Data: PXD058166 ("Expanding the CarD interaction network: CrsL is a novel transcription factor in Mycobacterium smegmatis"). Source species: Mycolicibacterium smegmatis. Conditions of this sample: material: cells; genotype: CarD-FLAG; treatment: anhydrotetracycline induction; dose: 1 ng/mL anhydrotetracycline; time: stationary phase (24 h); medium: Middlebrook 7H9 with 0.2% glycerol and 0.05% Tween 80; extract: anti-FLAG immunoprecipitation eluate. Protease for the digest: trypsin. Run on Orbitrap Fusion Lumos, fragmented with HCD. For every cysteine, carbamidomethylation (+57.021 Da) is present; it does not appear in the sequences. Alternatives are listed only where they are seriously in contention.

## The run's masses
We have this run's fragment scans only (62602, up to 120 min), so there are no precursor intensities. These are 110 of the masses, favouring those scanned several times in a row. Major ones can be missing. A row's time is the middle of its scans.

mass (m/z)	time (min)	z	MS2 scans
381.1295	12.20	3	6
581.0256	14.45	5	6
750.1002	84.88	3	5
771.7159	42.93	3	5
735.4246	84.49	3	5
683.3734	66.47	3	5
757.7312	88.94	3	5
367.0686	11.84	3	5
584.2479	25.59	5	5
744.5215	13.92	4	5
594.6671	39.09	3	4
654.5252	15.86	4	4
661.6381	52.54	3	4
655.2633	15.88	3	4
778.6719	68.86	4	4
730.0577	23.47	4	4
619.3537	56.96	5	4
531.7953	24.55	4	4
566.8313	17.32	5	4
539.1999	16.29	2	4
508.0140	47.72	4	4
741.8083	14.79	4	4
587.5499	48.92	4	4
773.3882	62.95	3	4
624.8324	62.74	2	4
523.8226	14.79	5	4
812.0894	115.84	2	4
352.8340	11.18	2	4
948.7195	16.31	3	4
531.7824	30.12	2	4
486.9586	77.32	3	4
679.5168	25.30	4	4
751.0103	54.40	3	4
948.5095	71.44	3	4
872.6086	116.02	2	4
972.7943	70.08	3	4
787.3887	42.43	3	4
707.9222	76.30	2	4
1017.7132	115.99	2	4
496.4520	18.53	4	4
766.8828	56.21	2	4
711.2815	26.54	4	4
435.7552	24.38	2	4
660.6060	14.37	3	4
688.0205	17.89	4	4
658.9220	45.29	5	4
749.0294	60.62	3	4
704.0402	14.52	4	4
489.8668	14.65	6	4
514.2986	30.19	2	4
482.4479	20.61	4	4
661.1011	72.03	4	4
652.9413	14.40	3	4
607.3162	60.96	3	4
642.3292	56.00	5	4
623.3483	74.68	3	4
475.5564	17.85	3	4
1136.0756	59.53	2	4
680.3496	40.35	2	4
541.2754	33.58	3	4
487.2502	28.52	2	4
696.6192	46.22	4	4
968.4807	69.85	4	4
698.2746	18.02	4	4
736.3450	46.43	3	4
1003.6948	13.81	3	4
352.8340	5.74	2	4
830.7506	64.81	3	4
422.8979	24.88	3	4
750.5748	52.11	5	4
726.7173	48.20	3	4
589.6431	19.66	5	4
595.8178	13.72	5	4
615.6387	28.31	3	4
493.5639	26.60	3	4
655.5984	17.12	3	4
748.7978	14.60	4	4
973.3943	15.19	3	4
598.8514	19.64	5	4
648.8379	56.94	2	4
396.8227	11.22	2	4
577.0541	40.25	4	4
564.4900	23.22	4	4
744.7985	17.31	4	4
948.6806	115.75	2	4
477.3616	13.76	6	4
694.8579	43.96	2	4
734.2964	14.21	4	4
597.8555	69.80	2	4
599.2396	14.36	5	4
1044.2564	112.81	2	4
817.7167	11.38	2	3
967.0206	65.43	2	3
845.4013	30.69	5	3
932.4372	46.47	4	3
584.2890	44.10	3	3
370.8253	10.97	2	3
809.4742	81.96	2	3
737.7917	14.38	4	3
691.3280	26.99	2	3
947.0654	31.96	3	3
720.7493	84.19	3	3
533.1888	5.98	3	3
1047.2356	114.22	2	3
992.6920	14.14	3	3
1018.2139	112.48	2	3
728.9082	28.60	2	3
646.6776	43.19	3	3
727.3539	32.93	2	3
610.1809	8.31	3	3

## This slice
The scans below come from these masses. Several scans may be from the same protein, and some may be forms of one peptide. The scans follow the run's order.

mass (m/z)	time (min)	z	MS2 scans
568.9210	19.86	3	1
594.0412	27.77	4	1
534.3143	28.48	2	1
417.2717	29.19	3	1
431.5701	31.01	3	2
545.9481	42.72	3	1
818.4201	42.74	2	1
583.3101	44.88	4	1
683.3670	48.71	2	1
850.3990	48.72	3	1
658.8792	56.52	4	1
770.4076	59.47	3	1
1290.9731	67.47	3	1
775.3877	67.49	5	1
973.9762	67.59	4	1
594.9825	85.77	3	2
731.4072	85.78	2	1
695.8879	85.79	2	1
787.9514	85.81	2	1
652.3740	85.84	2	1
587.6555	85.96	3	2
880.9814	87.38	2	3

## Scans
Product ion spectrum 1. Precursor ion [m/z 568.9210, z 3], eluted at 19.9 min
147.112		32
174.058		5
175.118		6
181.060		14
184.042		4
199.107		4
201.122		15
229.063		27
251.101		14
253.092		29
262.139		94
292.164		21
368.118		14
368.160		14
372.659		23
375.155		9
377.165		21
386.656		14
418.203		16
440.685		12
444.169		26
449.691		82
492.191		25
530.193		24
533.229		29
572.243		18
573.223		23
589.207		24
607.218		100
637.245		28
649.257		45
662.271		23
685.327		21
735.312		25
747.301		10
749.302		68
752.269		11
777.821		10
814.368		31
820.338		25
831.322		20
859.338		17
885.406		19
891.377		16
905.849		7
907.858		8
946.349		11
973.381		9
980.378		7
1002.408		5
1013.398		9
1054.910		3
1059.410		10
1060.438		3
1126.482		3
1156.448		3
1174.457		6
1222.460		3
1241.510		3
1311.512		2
Peak labels: [(175.118, "y1 +R"), (418.203, "y3 +NE"), (533.229, "y4 +D"), (662.271, "y5 +E"), (749.302, "y6 +S"), (375.155, "y6 2+"), (820.338, "y7 +A"), (891.377, "y8 +A"), (572.243, "b5"), (685.327, "b6 +L"), (814.368, "b7 +E"), (885.406, "b8 +A"), (1002.408, "y9-H2O")]
Interpretation: FHSAELEAASEDNER (confidence 99%)
Source protein: Phosphatidylserine decarboxylase proenzyme (psd, A0QQS6)

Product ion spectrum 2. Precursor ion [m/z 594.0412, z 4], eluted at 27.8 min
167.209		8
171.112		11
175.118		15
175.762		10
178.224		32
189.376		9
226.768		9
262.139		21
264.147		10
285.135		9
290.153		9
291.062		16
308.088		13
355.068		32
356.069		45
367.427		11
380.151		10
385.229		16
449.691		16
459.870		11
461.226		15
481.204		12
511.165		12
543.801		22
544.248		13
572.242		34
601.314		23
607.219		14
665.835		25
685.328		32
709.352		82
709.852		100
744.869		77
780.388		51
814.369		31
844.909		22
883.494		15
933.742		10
Compared with scan 1, this peptide measures about 668.39 Da heavier. Shared peaks include scan 1's b5, b6, b7 and y1. Moved by the same mass, divided by the ion's charge: scan 1's y6 2+ to 709.352 (y12 2+ here).
Peak labels: [(175.118, "y1 +R"), (543.801, "y9 2+"), (601.314, "y10 2+ +D"), (665.835, "y11 2+ +E"), (709.352, "y12 2+ +S"), (744.869, "y13 2+ +A"), (780.388, "y14 2+ +A"), (844.909, "y15 2+ +E"), (285.135, "b2 +FH"), (572.242, "b5 +SAE"), (685.328, "b6 +L"), (814.369, "b7 +E"), (544.248, "a5"), (709.852, "y12 2+ isotope")]
Interpretation: FHSAELEAASEDNERNSVVIR (confidence 99%)
Source protein: Phosphatidylserine decarboxylase proenzyme (psd, A0QQS6)

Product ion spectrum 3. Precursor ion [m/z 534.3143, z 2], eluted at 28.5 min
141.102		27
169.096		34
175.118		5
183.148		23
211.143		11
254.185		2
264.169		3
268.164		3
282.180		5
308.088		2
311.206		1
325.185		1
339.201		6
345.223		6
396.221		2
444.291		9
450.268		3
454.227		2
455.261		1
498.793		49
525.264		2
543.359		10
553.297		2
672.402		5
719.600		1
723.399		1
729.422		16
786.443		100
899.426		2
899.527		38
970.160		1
Peak labels: [(175.118, "y1 +R"), (345.223, "y3 +AV"), (444.291, "y4 +V"), (543.359, "y5 +V"), (672.402, "y6 +E"), (729.422, "y7 +G"), (786.443, "y8 +G"), (899.527, "y9 +I"), (450.268, "y9 2+"), (498.793, "y10 2+ +P"), (169.096, "b2 +AP"), (282.180, "b3 +I"), (339.201, "b4 +G"), (396.221, "b5 +G"), (525.264, "b6 +E"), (723.399, "b8 +VV"), (264.169, "b3-H2O"), (141.102, "a2"), (254.185, "a3"), (311.206, "a4"), (183.148, "internal PI-CO"), (211.143, "internal PI"), (268.164, "internal PIG"), (325.185, "internal PIGG"), (454.227, "internal PIGGE"), (553.297, "internal PIGGEV")]
Interpretation: APIGGEVVAVR (confidence 99%)
Source protein: Phosphatidylserine decarboxylase proenzyme (psd, A0QQS6)

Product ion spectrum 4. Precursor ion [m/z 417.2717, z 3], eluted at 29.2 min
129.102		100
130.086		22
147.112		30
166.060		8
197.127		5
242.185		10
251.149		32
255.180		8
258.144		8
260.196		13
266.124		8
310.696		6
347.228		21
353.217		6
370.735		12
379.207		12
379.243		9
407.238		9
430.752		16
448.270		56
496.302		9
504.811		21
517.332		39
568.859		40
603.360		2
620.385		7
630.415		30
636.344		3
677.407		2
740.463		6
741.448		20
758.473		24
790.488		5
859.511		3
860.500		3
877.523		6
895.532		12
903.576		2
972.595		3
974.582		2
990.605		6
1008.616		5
Peak labels: [(147.112, "y1 +K"), (260.196, "y2 +L"), (347.228, "y3 +S"), (517.332, "y5 +GL"), (630.415, "y6 +L"), (758.473, "y7 +Q"), (895.532, "y8 +H"), (448.270, "y8 2+"), (1008.616, "y9 +L"), (504.811, "y9 2+"), (568.859, "y10 2+ +K"), (242.185, "b2 +IK"), (620.385, "b5 +LHQ"), (310.696, "b5 2+"), (790.488, "b7 +LG"), (903.576, "b8 +L"), (990.605, "b9 +S"), (129.102, "y1-H2O"), (130.086, "y1-NH3"), (740.463, "y7-H2O"), (741.448, "y7-NH3"), (370.735, "y7-H2O 2+"), (877.523, "y8-H2O"), (496.302, "y9-NH3 2+"), (603.360, "b5-NH3"), (972.595, "b9-H2O"), (251.149, "internal LH"), (258.144, "internal GLS"), (266.124, "internal HQ"), (379.207, "internal LHQ"), (379.243, "internal KLH")]
Interpretation: IKLHQLGLSLK (confidence 99%)
Source protein: DNA-directed RNA polymerase subunit alpha (rpoA, A0QSL8)

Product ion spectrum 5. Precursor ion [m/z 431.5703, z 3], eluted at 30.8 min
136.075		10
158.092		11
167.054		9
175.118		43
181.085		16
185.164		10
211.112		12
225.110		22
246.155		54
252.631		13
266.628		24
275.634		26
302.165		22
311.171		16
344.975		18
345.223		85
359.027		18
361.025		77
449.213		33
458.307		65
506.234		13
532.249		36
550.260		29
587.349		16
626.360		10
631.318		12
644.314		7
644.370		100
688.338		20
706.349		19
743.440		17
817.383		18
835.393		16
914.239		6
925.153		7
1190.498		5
Peak labels: [(175.118, "y1 +R"), (246.155, "y2 +A"), (345.223, "y3 +V"), (458.307, "y4 +L"), (587.349, "y5 +E"), (644.370, "y6 +G"), (743.440, "y7 +V"), (449.213, "b4"), (225.110, "b4 2+"), (550.260, "b5 +T"), (275.634, "b5 2+"), (706.349, "b7 +VG"), (835.393, "b8 +E"), (158.092, "y1-NH3"), (626.360, "y6-H2O"), (532.249, "b5-H2O"), (266.628, "b5-H2O 2+"), (631.318, "b6-H2O"), (688.338, "b7-H2O"), (817.383, "b8-H2O")]
Interpretation: [+26.0157]-EGVHTVGELVAR (confidence 85%); or other (confidence 15%)
Source protein: DNA-directed RNA polymerase subunit alpha (rpoA, A0QSL8)

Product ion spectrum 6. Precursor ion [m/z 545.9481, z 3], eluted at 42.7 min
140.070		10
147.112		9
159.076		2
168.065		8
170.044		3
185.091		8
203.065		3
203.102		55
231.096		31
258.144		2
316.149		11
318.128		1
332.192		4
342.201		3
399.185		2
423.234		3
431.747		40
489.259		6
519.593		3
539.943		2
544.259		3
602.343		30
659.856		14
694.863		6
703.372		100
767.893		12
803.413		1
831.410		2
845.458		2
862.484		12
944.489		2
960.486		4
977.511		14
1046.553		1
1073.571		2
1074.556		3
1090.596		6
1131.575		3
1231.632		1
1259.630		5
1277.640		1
Peak labels: [(147.112, "y1 +K"), (332.192, "y3 +GQ"), (862.484, "y7"), (431.747, "y7 2+"), (977.511, "y8 +D"), (489.259, "y8 2+"), (1090.596, "y9 +L"), (602.343, "y10 2+ +L"), (659.856, "y11 2+ +D"), (703.372, "y12 2+ +S"), (767.893, "y13 2+ +E"), (231.096, "b2 +TE"), (318.128, "b3 +S"), (258.144, "y2-NH3"), (845.458, "y7-NH3"), (423.234, "y7-NH3 2+"), (960.486, "y8-NH3"), (1073.571, "y9-NH3"), (694.863, "y12-NH3 2+"), (203.102, "a2"), (539.943, "parent-H2O 3+"), (203.065, "internal SD"), (316.149, "internal SDL"), (342.201, "internal DLL")]
Interpretation: TESDLLDIRNFGQK (confidence 99%)
Source protein: DNA-directed RNA polymerase subunit alpha (rpoA, A0QSL8)

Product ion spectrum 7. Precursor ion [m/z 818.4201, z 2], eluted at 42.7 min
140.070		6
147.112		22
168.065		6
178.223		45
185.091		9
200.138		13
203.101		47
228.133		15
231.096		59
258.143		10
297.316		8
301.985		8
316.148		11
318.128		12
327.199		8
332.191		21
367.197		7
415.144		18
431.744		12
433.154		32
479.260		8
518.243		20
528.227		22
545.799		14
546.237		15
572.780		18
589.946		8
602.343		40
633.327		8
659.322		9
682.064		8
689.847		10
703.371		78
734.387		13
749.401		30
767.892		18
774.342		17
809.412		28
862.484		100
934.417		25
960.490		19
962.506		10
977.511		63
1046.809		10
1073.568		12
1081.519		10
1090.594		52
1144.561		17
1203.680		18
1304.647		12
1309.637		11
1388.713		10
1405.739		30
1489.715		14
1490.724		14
The same neutral mass as scan 6, in a different charge state and at about the same time. Recurring here: scan 6's y3, y7, y7 2+, y8, y9, y10 2+, y12 2+ and y13 2+.
Peak labels: [(147.112, "y1 +K"), (332.191, "y3 +GQ"), (479.260, "y4 +F"), (749.401, "y6 +RN"), (862.484, "y7 +I"), (431.744, "y7 2+"), (977.511, "y8 +D"), (1090.594, "y9 +L"), (545.799, "y9 2+"), (1203.680, "y10 +L"), (602.343, "y10 2+"), (1405.739, "y12 +SD"), (703.371, "y12 2+"), (767.892, "y13 2+ +E"), (231.096, "b2 +TE"), (318.128, "b3 +S"), (433.154, "b4 +D"), (546.237, "b5 +L"), (659.322, "b6 +L"), (774.342, "b7 +D"), (1304.647, "b11"), (1489.715, "b13 +GQ"), (258.143, "y2-NH3"), (960.490, "y8-NH3"), (1073.568, "y9-NH3"), (1388.713, "y12-NH3"), (415.144, "b4-H2O"), (528.227, "b5-H2O"), (203.101, "a2"), (518.243, "a5"), (809.412, "parent-H2O 2+"), (316.148, "internal SDL"), (1490.724, "b13 isotope")]
Interpretation: TESDLLDIRNFGQK (confidence 99%)
Source protein: DNA-directed RNA polymerase subunit alpha (rpoA, A0QSL8)

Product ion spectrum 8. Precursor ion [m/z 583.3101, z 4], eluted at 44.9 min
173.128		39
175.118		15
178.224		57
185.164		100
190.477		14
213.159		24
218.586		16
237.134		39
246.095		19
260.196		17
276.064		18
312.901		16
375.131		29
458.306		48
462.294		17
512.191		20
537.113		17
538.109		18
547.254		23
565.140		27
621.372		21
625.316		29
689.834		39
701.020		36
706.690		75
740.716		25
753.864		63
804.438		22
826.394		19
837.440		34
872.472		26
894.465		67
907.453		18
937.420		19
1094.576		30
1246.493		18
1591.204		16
Peak labels: [(175.118, "y1 +R"), (458.306, "y4 +GLI"), (621.372, "y5 +Y"), (837.440, "y7 +DT"), (894.465, "y8 +G"), (1094.576, "y10 +SI"), (872.472, "y16 2+"), (706.690, "y19 3+ +CDV"), (213.159, "b2 +IV"), (185.164, "a2"), (375.131, "internal VCD"), (512.191, "internal CDVH")]
Interpretation: IVCDVHVGDKLSIGDTYGLIR (confidence 90%)
Source protein: Phosphatidylserine decarboxylase proenzyme (psd, A0QQS6)

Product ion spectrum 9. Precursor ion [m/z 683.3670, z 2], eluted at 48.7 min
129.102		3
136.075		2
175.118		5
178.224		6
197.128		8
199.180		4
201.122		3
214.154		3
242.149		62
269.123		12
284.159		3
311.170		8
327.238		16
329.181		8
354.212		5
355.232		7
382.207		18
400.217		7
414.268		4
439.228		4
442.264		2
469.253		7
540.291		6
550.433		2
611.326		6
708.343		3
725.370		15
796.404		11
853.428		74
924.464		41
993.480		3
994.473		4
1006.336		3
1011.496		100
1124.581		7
Peak labels: [(175.118, "y1 +R"), (469.253, "y3 +FF"), (540.291, "y4 +A"), (611.326, "y5 +A"), (725.370, "y6 +N"), (796.404, "y7 +A"), (853.428, "y8 +G"), (924.464, "y9 +A"), (1011.496, "y10 +S"), (1124.581, "y11 +I"), (242.149, "b3 +AGL"), (355.232, "b4 +I"), (442.264, "b5 +S"), (708.343, "y6-NH3"), (993.480, "y10-H2O"), (994.473, "y10-NH3"), (214.154, "a3"), (327.238, "a4"), (414.268, "a5"), (201.122, "internal IS"), (329.181, "internal ISAG")]
Interpretation: AGLISAGANAAFFR (confidence 99%)
Source protein: Phosphatidylserine decarboxylase proenzyme (psd, A0QQS6)

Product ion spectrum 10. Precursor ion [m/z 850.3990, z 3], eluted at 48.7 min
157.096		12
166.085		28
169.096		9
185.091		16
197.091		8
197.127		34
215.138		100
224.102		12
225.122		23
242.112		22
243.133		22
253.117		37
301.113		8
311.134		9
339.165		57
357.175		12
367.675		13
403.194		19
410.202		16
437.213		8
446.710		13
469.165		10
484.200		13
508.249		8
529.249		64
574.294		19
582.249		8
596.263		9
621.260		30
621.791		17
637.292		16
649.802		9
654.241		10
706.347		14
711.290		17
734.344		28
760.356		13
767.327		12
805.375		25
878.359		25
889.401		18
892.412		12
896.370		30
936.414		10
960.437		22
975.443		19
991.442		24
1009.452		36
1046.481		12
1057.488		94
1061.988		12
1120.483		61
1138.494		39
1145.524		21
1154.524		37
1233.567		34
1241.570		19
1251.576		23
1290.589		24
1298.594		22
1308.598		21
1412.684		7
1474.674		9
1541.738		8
Peak labels: [(166.085, "y1 +F"), (253.117, "y2 +S"), (574.294, "y5 +HIA"), (760.356, "y7 +AD"), (889.401, "y8 +E"), (960.437, "y9 +A"), (1057.488, "y10 +P"), (529.249, "y10 2+"), (1241.570, "y12 +PS"), (1298.594, "y13 +G"), (649.802, "y13 2+"), (706.347, "y14 2+ +I"), (243.133, "b2 +EL"), (357.175, "b3 +N"), (896.370, "b8"), (1009.452, "b9 +I"), (1138.494, "b10 +E"), (1251.576, "b11 +I"), (1308.598, "b12 +G"), (225.122, "b2-H2O"), (339.165, "b3-H2O"), (410.202, "b4-H2O"), (878.359, "b8-H2O"), (991.442, "b9-H2O"), (1120.483, "b10-H2O"), (1233.567, "b11-H2O"), (1290.589, "b12-H2O"), (1474.674, "b14-H2O"), (215.138, "a2"), (157.096, "internal PS-CO"), (169.096, "internal PA"), (185.091, "internal PS"), (224.102, "internal GPS-H2O"), (242.112, "internal GPS"), (301.113, "internal NAD"), (437.213, "internal ADHI"), (469.165, "internal DSEH"), (484.200, "internal PAEAD"), (621.260, "internal PAEADH")]
Interpretation: ELNADSEHIEIGPSPAEADHIASF (confidence 98%)
Source protein: DNA-directed RNA polymerase subunit alpha (rpoA, A0QSL8)

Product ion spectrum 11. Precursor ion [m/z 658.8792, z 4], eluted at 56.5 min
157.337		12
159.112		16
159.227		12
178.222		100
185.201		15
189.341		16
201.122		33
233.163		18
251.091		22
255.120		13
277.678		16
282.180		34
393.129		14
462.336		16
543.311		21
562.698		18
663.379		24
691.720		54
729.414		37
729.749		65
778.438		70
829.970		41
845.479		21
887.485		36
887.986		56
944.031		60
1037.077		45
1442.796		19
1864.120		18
Peak labels: [(829.970, "y16 2+"), (887.485, "y17 2+ +D"), (944.031, "y18 2+ +L"), (1037.077, "y20 2+ +SV"), (691.720, "y20 3+"), (778.438, "y22 3+ +FL"), (282.180, "b3-H2O"), (159.112, "a2"), (201.122, "internal SI"), (887.986, "y17 2+ isotope")]
Interpretation: VSIFLSVLDAHVQRAPIGGEVVAVR (confidence 90%)
Source protein: Phosphatidylserine decarboxylase proenzyme (psd, A0QQS6)

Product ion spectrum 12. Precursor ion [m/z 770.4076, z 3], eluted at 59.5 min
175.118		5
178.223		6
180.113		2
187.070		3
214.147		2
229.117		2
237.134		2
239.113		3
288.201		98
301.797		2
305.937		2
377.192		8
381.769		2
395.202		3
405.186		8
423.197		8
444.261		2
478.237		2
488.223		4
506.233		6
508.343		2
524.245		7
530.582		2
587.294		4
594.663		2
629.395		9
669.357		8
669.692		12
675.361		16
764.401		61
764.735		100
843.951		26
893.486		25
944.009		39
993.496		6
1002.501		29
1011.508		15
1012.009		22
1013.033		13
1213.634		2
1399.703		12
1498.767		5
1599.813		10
Peak labels: [(175.118, "y1 +R"), (288.201, "y2 +I"), (629.395, "y5 +LLD"), (843.951, "y15 2+"), (893.486, "y16 2+ +V"), (944.009, "y17 2+ +T"), (187.070, "b2 +EG"), (423.197, "b4 +VH"), (524.245, "b5 +T"), (675.361, "b13 2+"), (1011.508, "b19 2+"), (506.233, "b5-H2O"), (1002.501, "b19-H2O 2+"), (395.202, "a4"), (764.401, "parent-H2O 3+"), (764.735, "parent-NH3 3+"), (229.117, "internal DL"), (237.134, "internal VH"), (239.113, "internal HT"), (1012.009, "b19 2+ isotope")]
Interpretation: EGVHTVGELVARTESDLLDIR (confidence 90%)
Source protein: DNA-directed RNA polymerase subunit alpha (rpoA, A0QSL8)

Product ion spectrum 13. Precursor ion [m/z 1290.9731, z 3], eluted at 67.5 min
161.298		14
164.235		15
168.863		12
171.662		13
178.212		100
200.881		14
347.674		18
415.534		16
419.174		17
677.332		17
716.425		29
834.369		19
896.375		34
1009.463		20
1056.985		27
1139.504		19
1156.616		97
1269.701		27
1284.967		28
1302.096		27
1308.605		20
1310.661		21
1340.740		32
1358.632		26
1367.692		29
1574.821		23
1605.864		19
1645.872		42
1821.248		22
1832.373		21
Compared with scan 10, the neutral mass is about 1321.72 Da heavier. Shared peaks include that scan's b8, b9 and b12. Shifted by that mass, divided by the ion's charge: scan 10's y2 to 1574.821 (y14 here), y13 2+ to 1310.661 (y25 2+ here).
Peak labels: [(716.425, "y6"), (1156.616, "y10"), (1269.701, "y11 +L"), (1340.740, "y12 +A"), (1574.821, "y14 +SF"), (1645.872, "y15 +A"), (1310.661, "y25 2+"), (896.375, "b8"), (1009.463, "b9 +I"), (1308.605, "b12 +EIG"), (1056.985, "b20 2+"), (1284.967, "parent-H2O 3+")]
Interpretation: ELNADSEHIEIGPSPAEADHIASFALPIDDLDLTVR (confidence 90%)
Source protein: DNA-directed RNA polymerase subunit alpha (rpoA, A0QSL8)

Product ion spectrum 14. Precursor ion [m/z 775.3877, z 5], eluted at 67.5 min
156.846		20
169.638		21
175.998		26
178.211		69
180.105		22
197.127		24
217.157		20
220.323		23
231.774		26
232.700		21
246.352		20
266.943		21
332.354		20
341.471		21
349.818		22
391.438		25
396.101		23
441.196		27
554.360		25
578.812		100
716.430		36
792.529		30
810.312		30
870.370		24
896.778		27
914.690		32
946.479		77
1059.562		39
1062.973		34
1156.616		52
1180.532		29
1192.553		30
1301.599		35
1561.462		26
Peak labels: [(716.430, "y6"), (946.479, "y8 +DD"), (1059.562, "y9 +I"), (1156.616, "y10 +P"), (578.812, "y10 2+"), (1192.553, "b23 2+"), (1301.599, "b25 2+ +FA"), (441.196, "internal PIDD")]
Interpretation: ELNADSEHIEIGPSPAEADHIASFALPIDDLDLTVR selected as M+2 (confidence 60%); or other (confidence 40%)
Source protein: DNA-directed RNA polymerase subunit alpha (rpoA, A0QSL8), if the peptide is right

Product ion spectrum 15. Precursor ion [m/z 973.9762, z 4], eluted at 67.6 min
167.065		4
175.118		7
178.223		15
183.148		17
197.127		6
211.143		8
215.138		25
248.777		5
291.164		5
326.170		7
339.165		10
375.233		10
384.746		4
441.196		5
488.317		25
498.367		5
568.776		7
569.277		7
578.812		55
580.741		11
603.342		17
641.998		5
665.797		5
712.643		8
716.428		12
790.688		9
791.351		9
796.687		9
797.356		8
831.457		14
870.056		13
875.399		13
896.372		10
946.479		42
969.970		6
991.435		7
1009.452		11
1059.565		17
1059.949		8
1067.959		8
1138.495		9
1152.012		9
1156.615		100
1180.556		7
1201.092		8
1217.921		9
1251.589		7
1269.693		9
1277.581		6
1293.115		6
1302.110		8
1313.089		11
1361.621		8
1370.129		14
Peak labels: [(175.118, "y1 +R"), (375.233, "y3 +TV"), (488.317, "y4 +L"), (603.342, "y5 +D"), (716.428, "y6 +L"), (831.457, "y7 +D"), (946.479, "y8 +D"), (1059.565, "y9 +I"), (1156.615, "y10 +P"), (578.812, "y10 2+"), (1269.693, "y11 +L"), (1201.092, "y22 2+"), (896.372, "b8"), (1009.452, "b9 +I"), (1138.495, "b10 +E"), (1251.589, "b11 +I"), (1067.959, "b20 2+"), (875.399, "b25 3+"), (339.165, "b3-H2O"), (991.435, "b9-H2O"), (215.138, "a2"), (183.148, "internal LP-CO"), (211.143, "internal LP"), (326.170, "internal PID"), (441.196, "internal PIDD")]
Interpretation: ELNADSEHIEIGPSPAEADHIASFALPIDDLDLTVR plus a sodium ion in place of a proton (+21.982 Da), site not determined (confidence 40%); or other (confidence 60%)
Source protein: DNA-directed RNA polymerase subunit alpha (rpoA, A0QSL8), if the peptide is right

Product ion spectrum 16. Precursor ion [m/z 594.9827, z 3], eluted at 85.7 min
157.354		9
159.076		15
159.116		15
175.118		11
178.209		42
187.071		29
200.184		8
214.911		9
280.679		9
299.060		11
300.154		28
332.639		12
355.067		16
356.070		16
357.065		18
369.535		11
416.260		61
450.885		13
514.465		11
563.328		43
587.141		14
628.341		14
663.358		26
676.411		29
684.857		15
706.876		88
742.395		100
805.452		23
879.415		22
Peak labels: none
Interpretation: no confident match

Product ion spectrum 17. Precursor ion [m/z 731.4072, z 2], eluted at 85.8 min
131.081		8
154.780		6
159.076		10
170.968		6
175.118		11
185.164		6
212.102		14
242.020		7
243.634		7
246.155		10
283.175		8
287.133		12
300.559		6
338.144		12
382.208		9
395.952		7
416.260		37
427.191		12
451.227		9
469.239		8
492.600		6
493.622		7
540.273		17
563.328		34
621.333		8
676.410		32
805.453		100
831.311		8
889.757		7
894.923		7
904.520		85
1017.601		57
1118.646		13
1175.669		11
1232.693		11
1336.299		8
Peak labels: [(175.118, "y1 +R"), (246.155, "y2 +A"), (416.260, "y4 +GL"), (563.328, "y5 +F"), (676.410, "y6 +L"), (805.453, "y7 +E"), (904.520, "y8 +V"), (1017.601, "y9 +L"), (1118.646, "y10 +T"), (1175.669, "y11 +G"), (1232.693, "y12 +G"), (159.076, "b2 +AS"), (287.133, "b4 +AG"), (212.102, "b3-H2O"), (427.191, "b6-H2O"), (540.273, "b7-H2O"), (131.081, "a2")]
Interpretation: ASAGGTLVELFGLAR (confidence 99%)
Source protein: DNA-directed RNA polymerase subunit alpha (rpoA, A0QSL8)

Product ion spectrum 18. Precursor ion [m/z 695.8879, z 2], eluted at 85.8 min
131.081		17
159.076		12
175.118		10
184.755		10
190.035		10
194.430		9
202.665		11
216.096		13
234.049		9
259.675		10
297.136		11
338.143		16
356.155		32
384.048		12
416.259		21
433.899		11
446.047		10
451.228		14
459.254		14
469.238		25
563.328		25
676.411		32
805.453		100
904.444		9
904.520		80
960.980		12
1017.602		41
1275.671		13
Against scan 17, the neutral mass is about 71.04 Da lighter. Shared peaks include scan 17's y1, y4, y5, y6, y7, y8 and y9. Shifted by that mass: that scan's b4 to 216.096 (b3 here).
Peak labels: [(175.118, "y1 +R"), (416.259, "y4 +GLA"), (563.328, "y5 +F"), (676.411, "y6 +L"), (805.453, "y7 +E"), (904.520, "y8 +V"), (1017.602, "y9 +L"), (159.076, "b2 +SA"), (216.096, "b3 +G"), (356.155, "b5-H2O"), (469.238, "b6-H2O"), (131.081, "a2")]
Interpretation: SAGGTLVELFGLAR (confidence 99%)
Source protein: DNA-directed RNA polymerase subunit alpha (rpoA, A0QSL8)

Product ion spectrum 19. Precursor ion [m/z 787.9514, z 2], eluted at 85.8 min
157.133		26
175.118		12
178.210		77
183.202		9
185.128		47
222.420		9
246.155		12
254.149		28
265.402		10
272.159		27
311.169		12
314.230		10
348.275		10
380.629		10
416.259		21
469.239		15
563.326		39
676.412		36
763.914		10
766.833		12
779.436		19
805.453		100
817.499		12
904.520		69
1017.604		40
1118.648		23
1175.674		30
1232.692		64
Relative to scan 17, the neutral mass is about 113.09 Da heavier. The peaks in common include that scan's y5, y6, y7, y8, y9, y10, y11 and y12. Moved by the same mass: that scan's b2 to 272.159 (b3 here).
Peak labels: [(175.118, "y1 +R"), (246.155, "y2 +A"), (416.259, "y4 +GL"), (563.326, "y5 +F"), (676.412, "y6 +L"), (805.453, "y7 +E"), (904.520, "y8 +V"), (1017.604, "y9 +L"), (1118.648, "y10 +T"), (1175.674, "y11 +G"), (1232.692, "y12 +G"), (185.128, "b2 +LA"), (272.159, "b3 +S"), (254.149, "b3-H2O"), (157.133, "a2"), (779.436, "parent-NH3 2+")]
Interpretation: LASAGGTLVELFGLAR (confidence 99%)
Source protein: DNA-directed RNA polymerase subunit alpha (rpoA, A0QSL8)

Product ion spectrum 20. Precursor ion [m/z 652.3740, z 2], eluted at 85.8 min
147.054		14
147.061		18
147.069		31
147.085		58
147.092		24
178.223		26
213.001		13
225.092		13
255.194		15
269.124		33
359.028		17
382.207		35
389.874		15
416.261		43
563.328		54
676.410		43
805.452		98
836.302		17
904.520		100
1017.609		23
Against scan 18, this peptide measures about 87.03 Da lighter. Shared peaks include that scan's y4, y5, y6, y7, y8 and y9.
Peak labels: [(416.261, "y4"), (563.328, "y5 +F"), (676.410, "y6 +L"), (805.452, "y7 +E"), (904.520, "y8 +V"), (1017.609, "y9 +L"), (269.124, "b4-H2O"), (382.207, "b5-H2O")]
Interpretation: AGGTLVELFGLAR (confidence 99%)
Source protein: DNA-directed RNA polymerase subunit alpha (rpoA, A0QSL8)

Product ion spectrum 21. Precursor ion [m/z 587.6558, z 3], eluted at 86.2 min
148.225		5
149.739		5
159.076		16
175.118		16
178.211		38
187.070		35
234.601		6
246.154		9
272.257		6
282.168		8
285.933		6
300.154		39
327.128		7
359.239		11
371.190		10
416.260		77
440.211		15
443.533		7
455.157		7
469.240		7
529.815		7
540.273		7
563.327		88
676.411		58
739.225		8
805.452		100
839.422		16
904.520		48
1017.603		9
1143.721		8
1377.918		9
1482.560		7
Against scan 19, the neutral mass is about 186.06 Da heavier. Shared peaks include scan 19's y1, y2, y4, y5, y6, y7, y8 and y9. Shifted by that mass: that scan's b2 to 371.190 (b4 here).
Peak labels: [(175.118, "y1 +R"), (246.154, "y2 +A"), (359.239, "y3 +L"), (416.260, "y4 +G"), (563.327, "y5 +F"), (282.168, "y5 2+"), (676.411, "y6 +L"), (805.452, "y7 +E"), (904.520, "y8 +V"), (1017.603, "y9 +L"), (187.070, "b2 +DA"), (300.154, "b3 +L"), (371.190, "b4 +A"), (440.211, "b5-H2O"), (839.422, "b10-H2O"), (159.076, "a2")]
Interpretation: DALASAGGTLVELFGLAR (confidence 99%)
Source protein: DNA-directed RNA polymerase subunit alpha (rpoA, A0QSL8)

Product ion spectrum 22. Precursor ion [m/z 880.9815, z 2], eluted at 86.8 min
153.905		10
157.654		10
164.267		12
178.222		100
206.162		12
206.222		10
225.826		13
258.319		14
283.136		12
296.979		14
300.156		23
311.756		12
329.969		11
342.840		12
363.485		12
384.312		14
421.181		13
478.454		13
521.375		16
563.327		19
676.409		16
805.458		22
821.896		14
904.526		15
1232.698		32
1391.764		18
The same neutral mass as scan 21, at another charge. Recurring here: scan 21's b3, y5, y6, y7 and y8.
Peak labels: [(563.327, "y5"), (676.409, "y6 +L"), (805.458, "y7 +E"), (904.526, "y8 +V"), (1232.698, "y12"), (300.156, "b3 +DAL")]
Interpretation: DALASAGGTLVELFGLAR (confidence 90%)
Source protein: DNA-directed RNA polymerase subunit alpha (rpoA, A0QSL8)

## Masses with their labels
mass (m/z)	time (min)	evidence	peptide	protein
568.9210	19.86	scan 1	FHSAELEAASEDNER	psd
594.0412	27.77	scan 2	FHSAELEAASEDNERNSVVIR	psd
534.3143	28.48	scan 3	APIGGEVVAVR	psd
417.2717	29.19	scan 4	IKLHQLGLSLK	rpoA
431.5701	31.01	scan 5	[+26.0157]-EGVHTVGELVAR	rpoA
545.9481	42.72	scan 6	TESDLLDIRNFGQK	rpoA
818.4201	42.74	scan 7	TESDLLDIRNFGQK	rpoA
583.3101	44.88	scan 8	IVCDVHVGDKLSIGDTYGLIR	psd
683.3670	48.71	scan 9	AGLISAGANAAFFR	psd
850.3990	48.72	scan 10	ELNADSEHIEIGPSPAEADHIASF	rpoA
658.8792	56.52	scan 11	VSIFLSVLDAHVQRAPIGGEVVAVR	psd
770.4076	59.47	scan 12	EGVHTVGELVARTESDLLDIR	rpoA
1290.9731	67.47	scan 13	ELNADSEHIEIGPSPAEADHIASFALPIDDLDLTVR	rpoA
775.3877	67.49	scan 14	ELNADSEHIEIGPSPAEADHIASFALPIDDLDLTVR selected as M+2 (uncertain)	rpoA, if the peptide is right
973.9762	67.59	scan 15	ELNADSEHIEIGPSPAEADHIASFALPIDDLDLTVR with a sodium ion in place of a proton (+21.982 Da) (unlocalised) (only a guess)	rpoA, if the peptide is right
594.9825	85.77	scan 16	unlabelled	-
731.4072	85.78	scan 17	ASAGGTLVELFGLAR	rpoA
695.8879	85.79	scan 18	SAGGTLVELFGLAR	rpoA
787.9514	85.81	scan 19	LASAGGTLVELFGLAR	rpoA
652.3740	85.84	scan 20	AGGTLVELFGLAR	rpoA
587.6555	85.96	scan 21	DALASAGGTLVELFGLAR	rpoA
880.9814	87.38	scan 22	DALASAGGTLVELFGLAR	rpoA

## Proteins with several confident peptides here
- Scans 1, 2, 3, 8, 9 and 11: 6 peptides of Phosphatidylserine decarboxylase proenzyme (psd, A0QQS6). These scans cover residues 52-65, 108-132, 138-158 and 178-198 of its 232 residues.
- Scans 4, 5, 6, 7, 10, 12, 13, 17, 18, 19, 20, 21 and 22: 11 peptides of DNA-directed RNA polymerase subunit alpha (rpoA, A0QSL8). These scans cover residues 206-259, 267-292 and 299-309 of its 350 residues. Scans 14 and 15 may belong here too.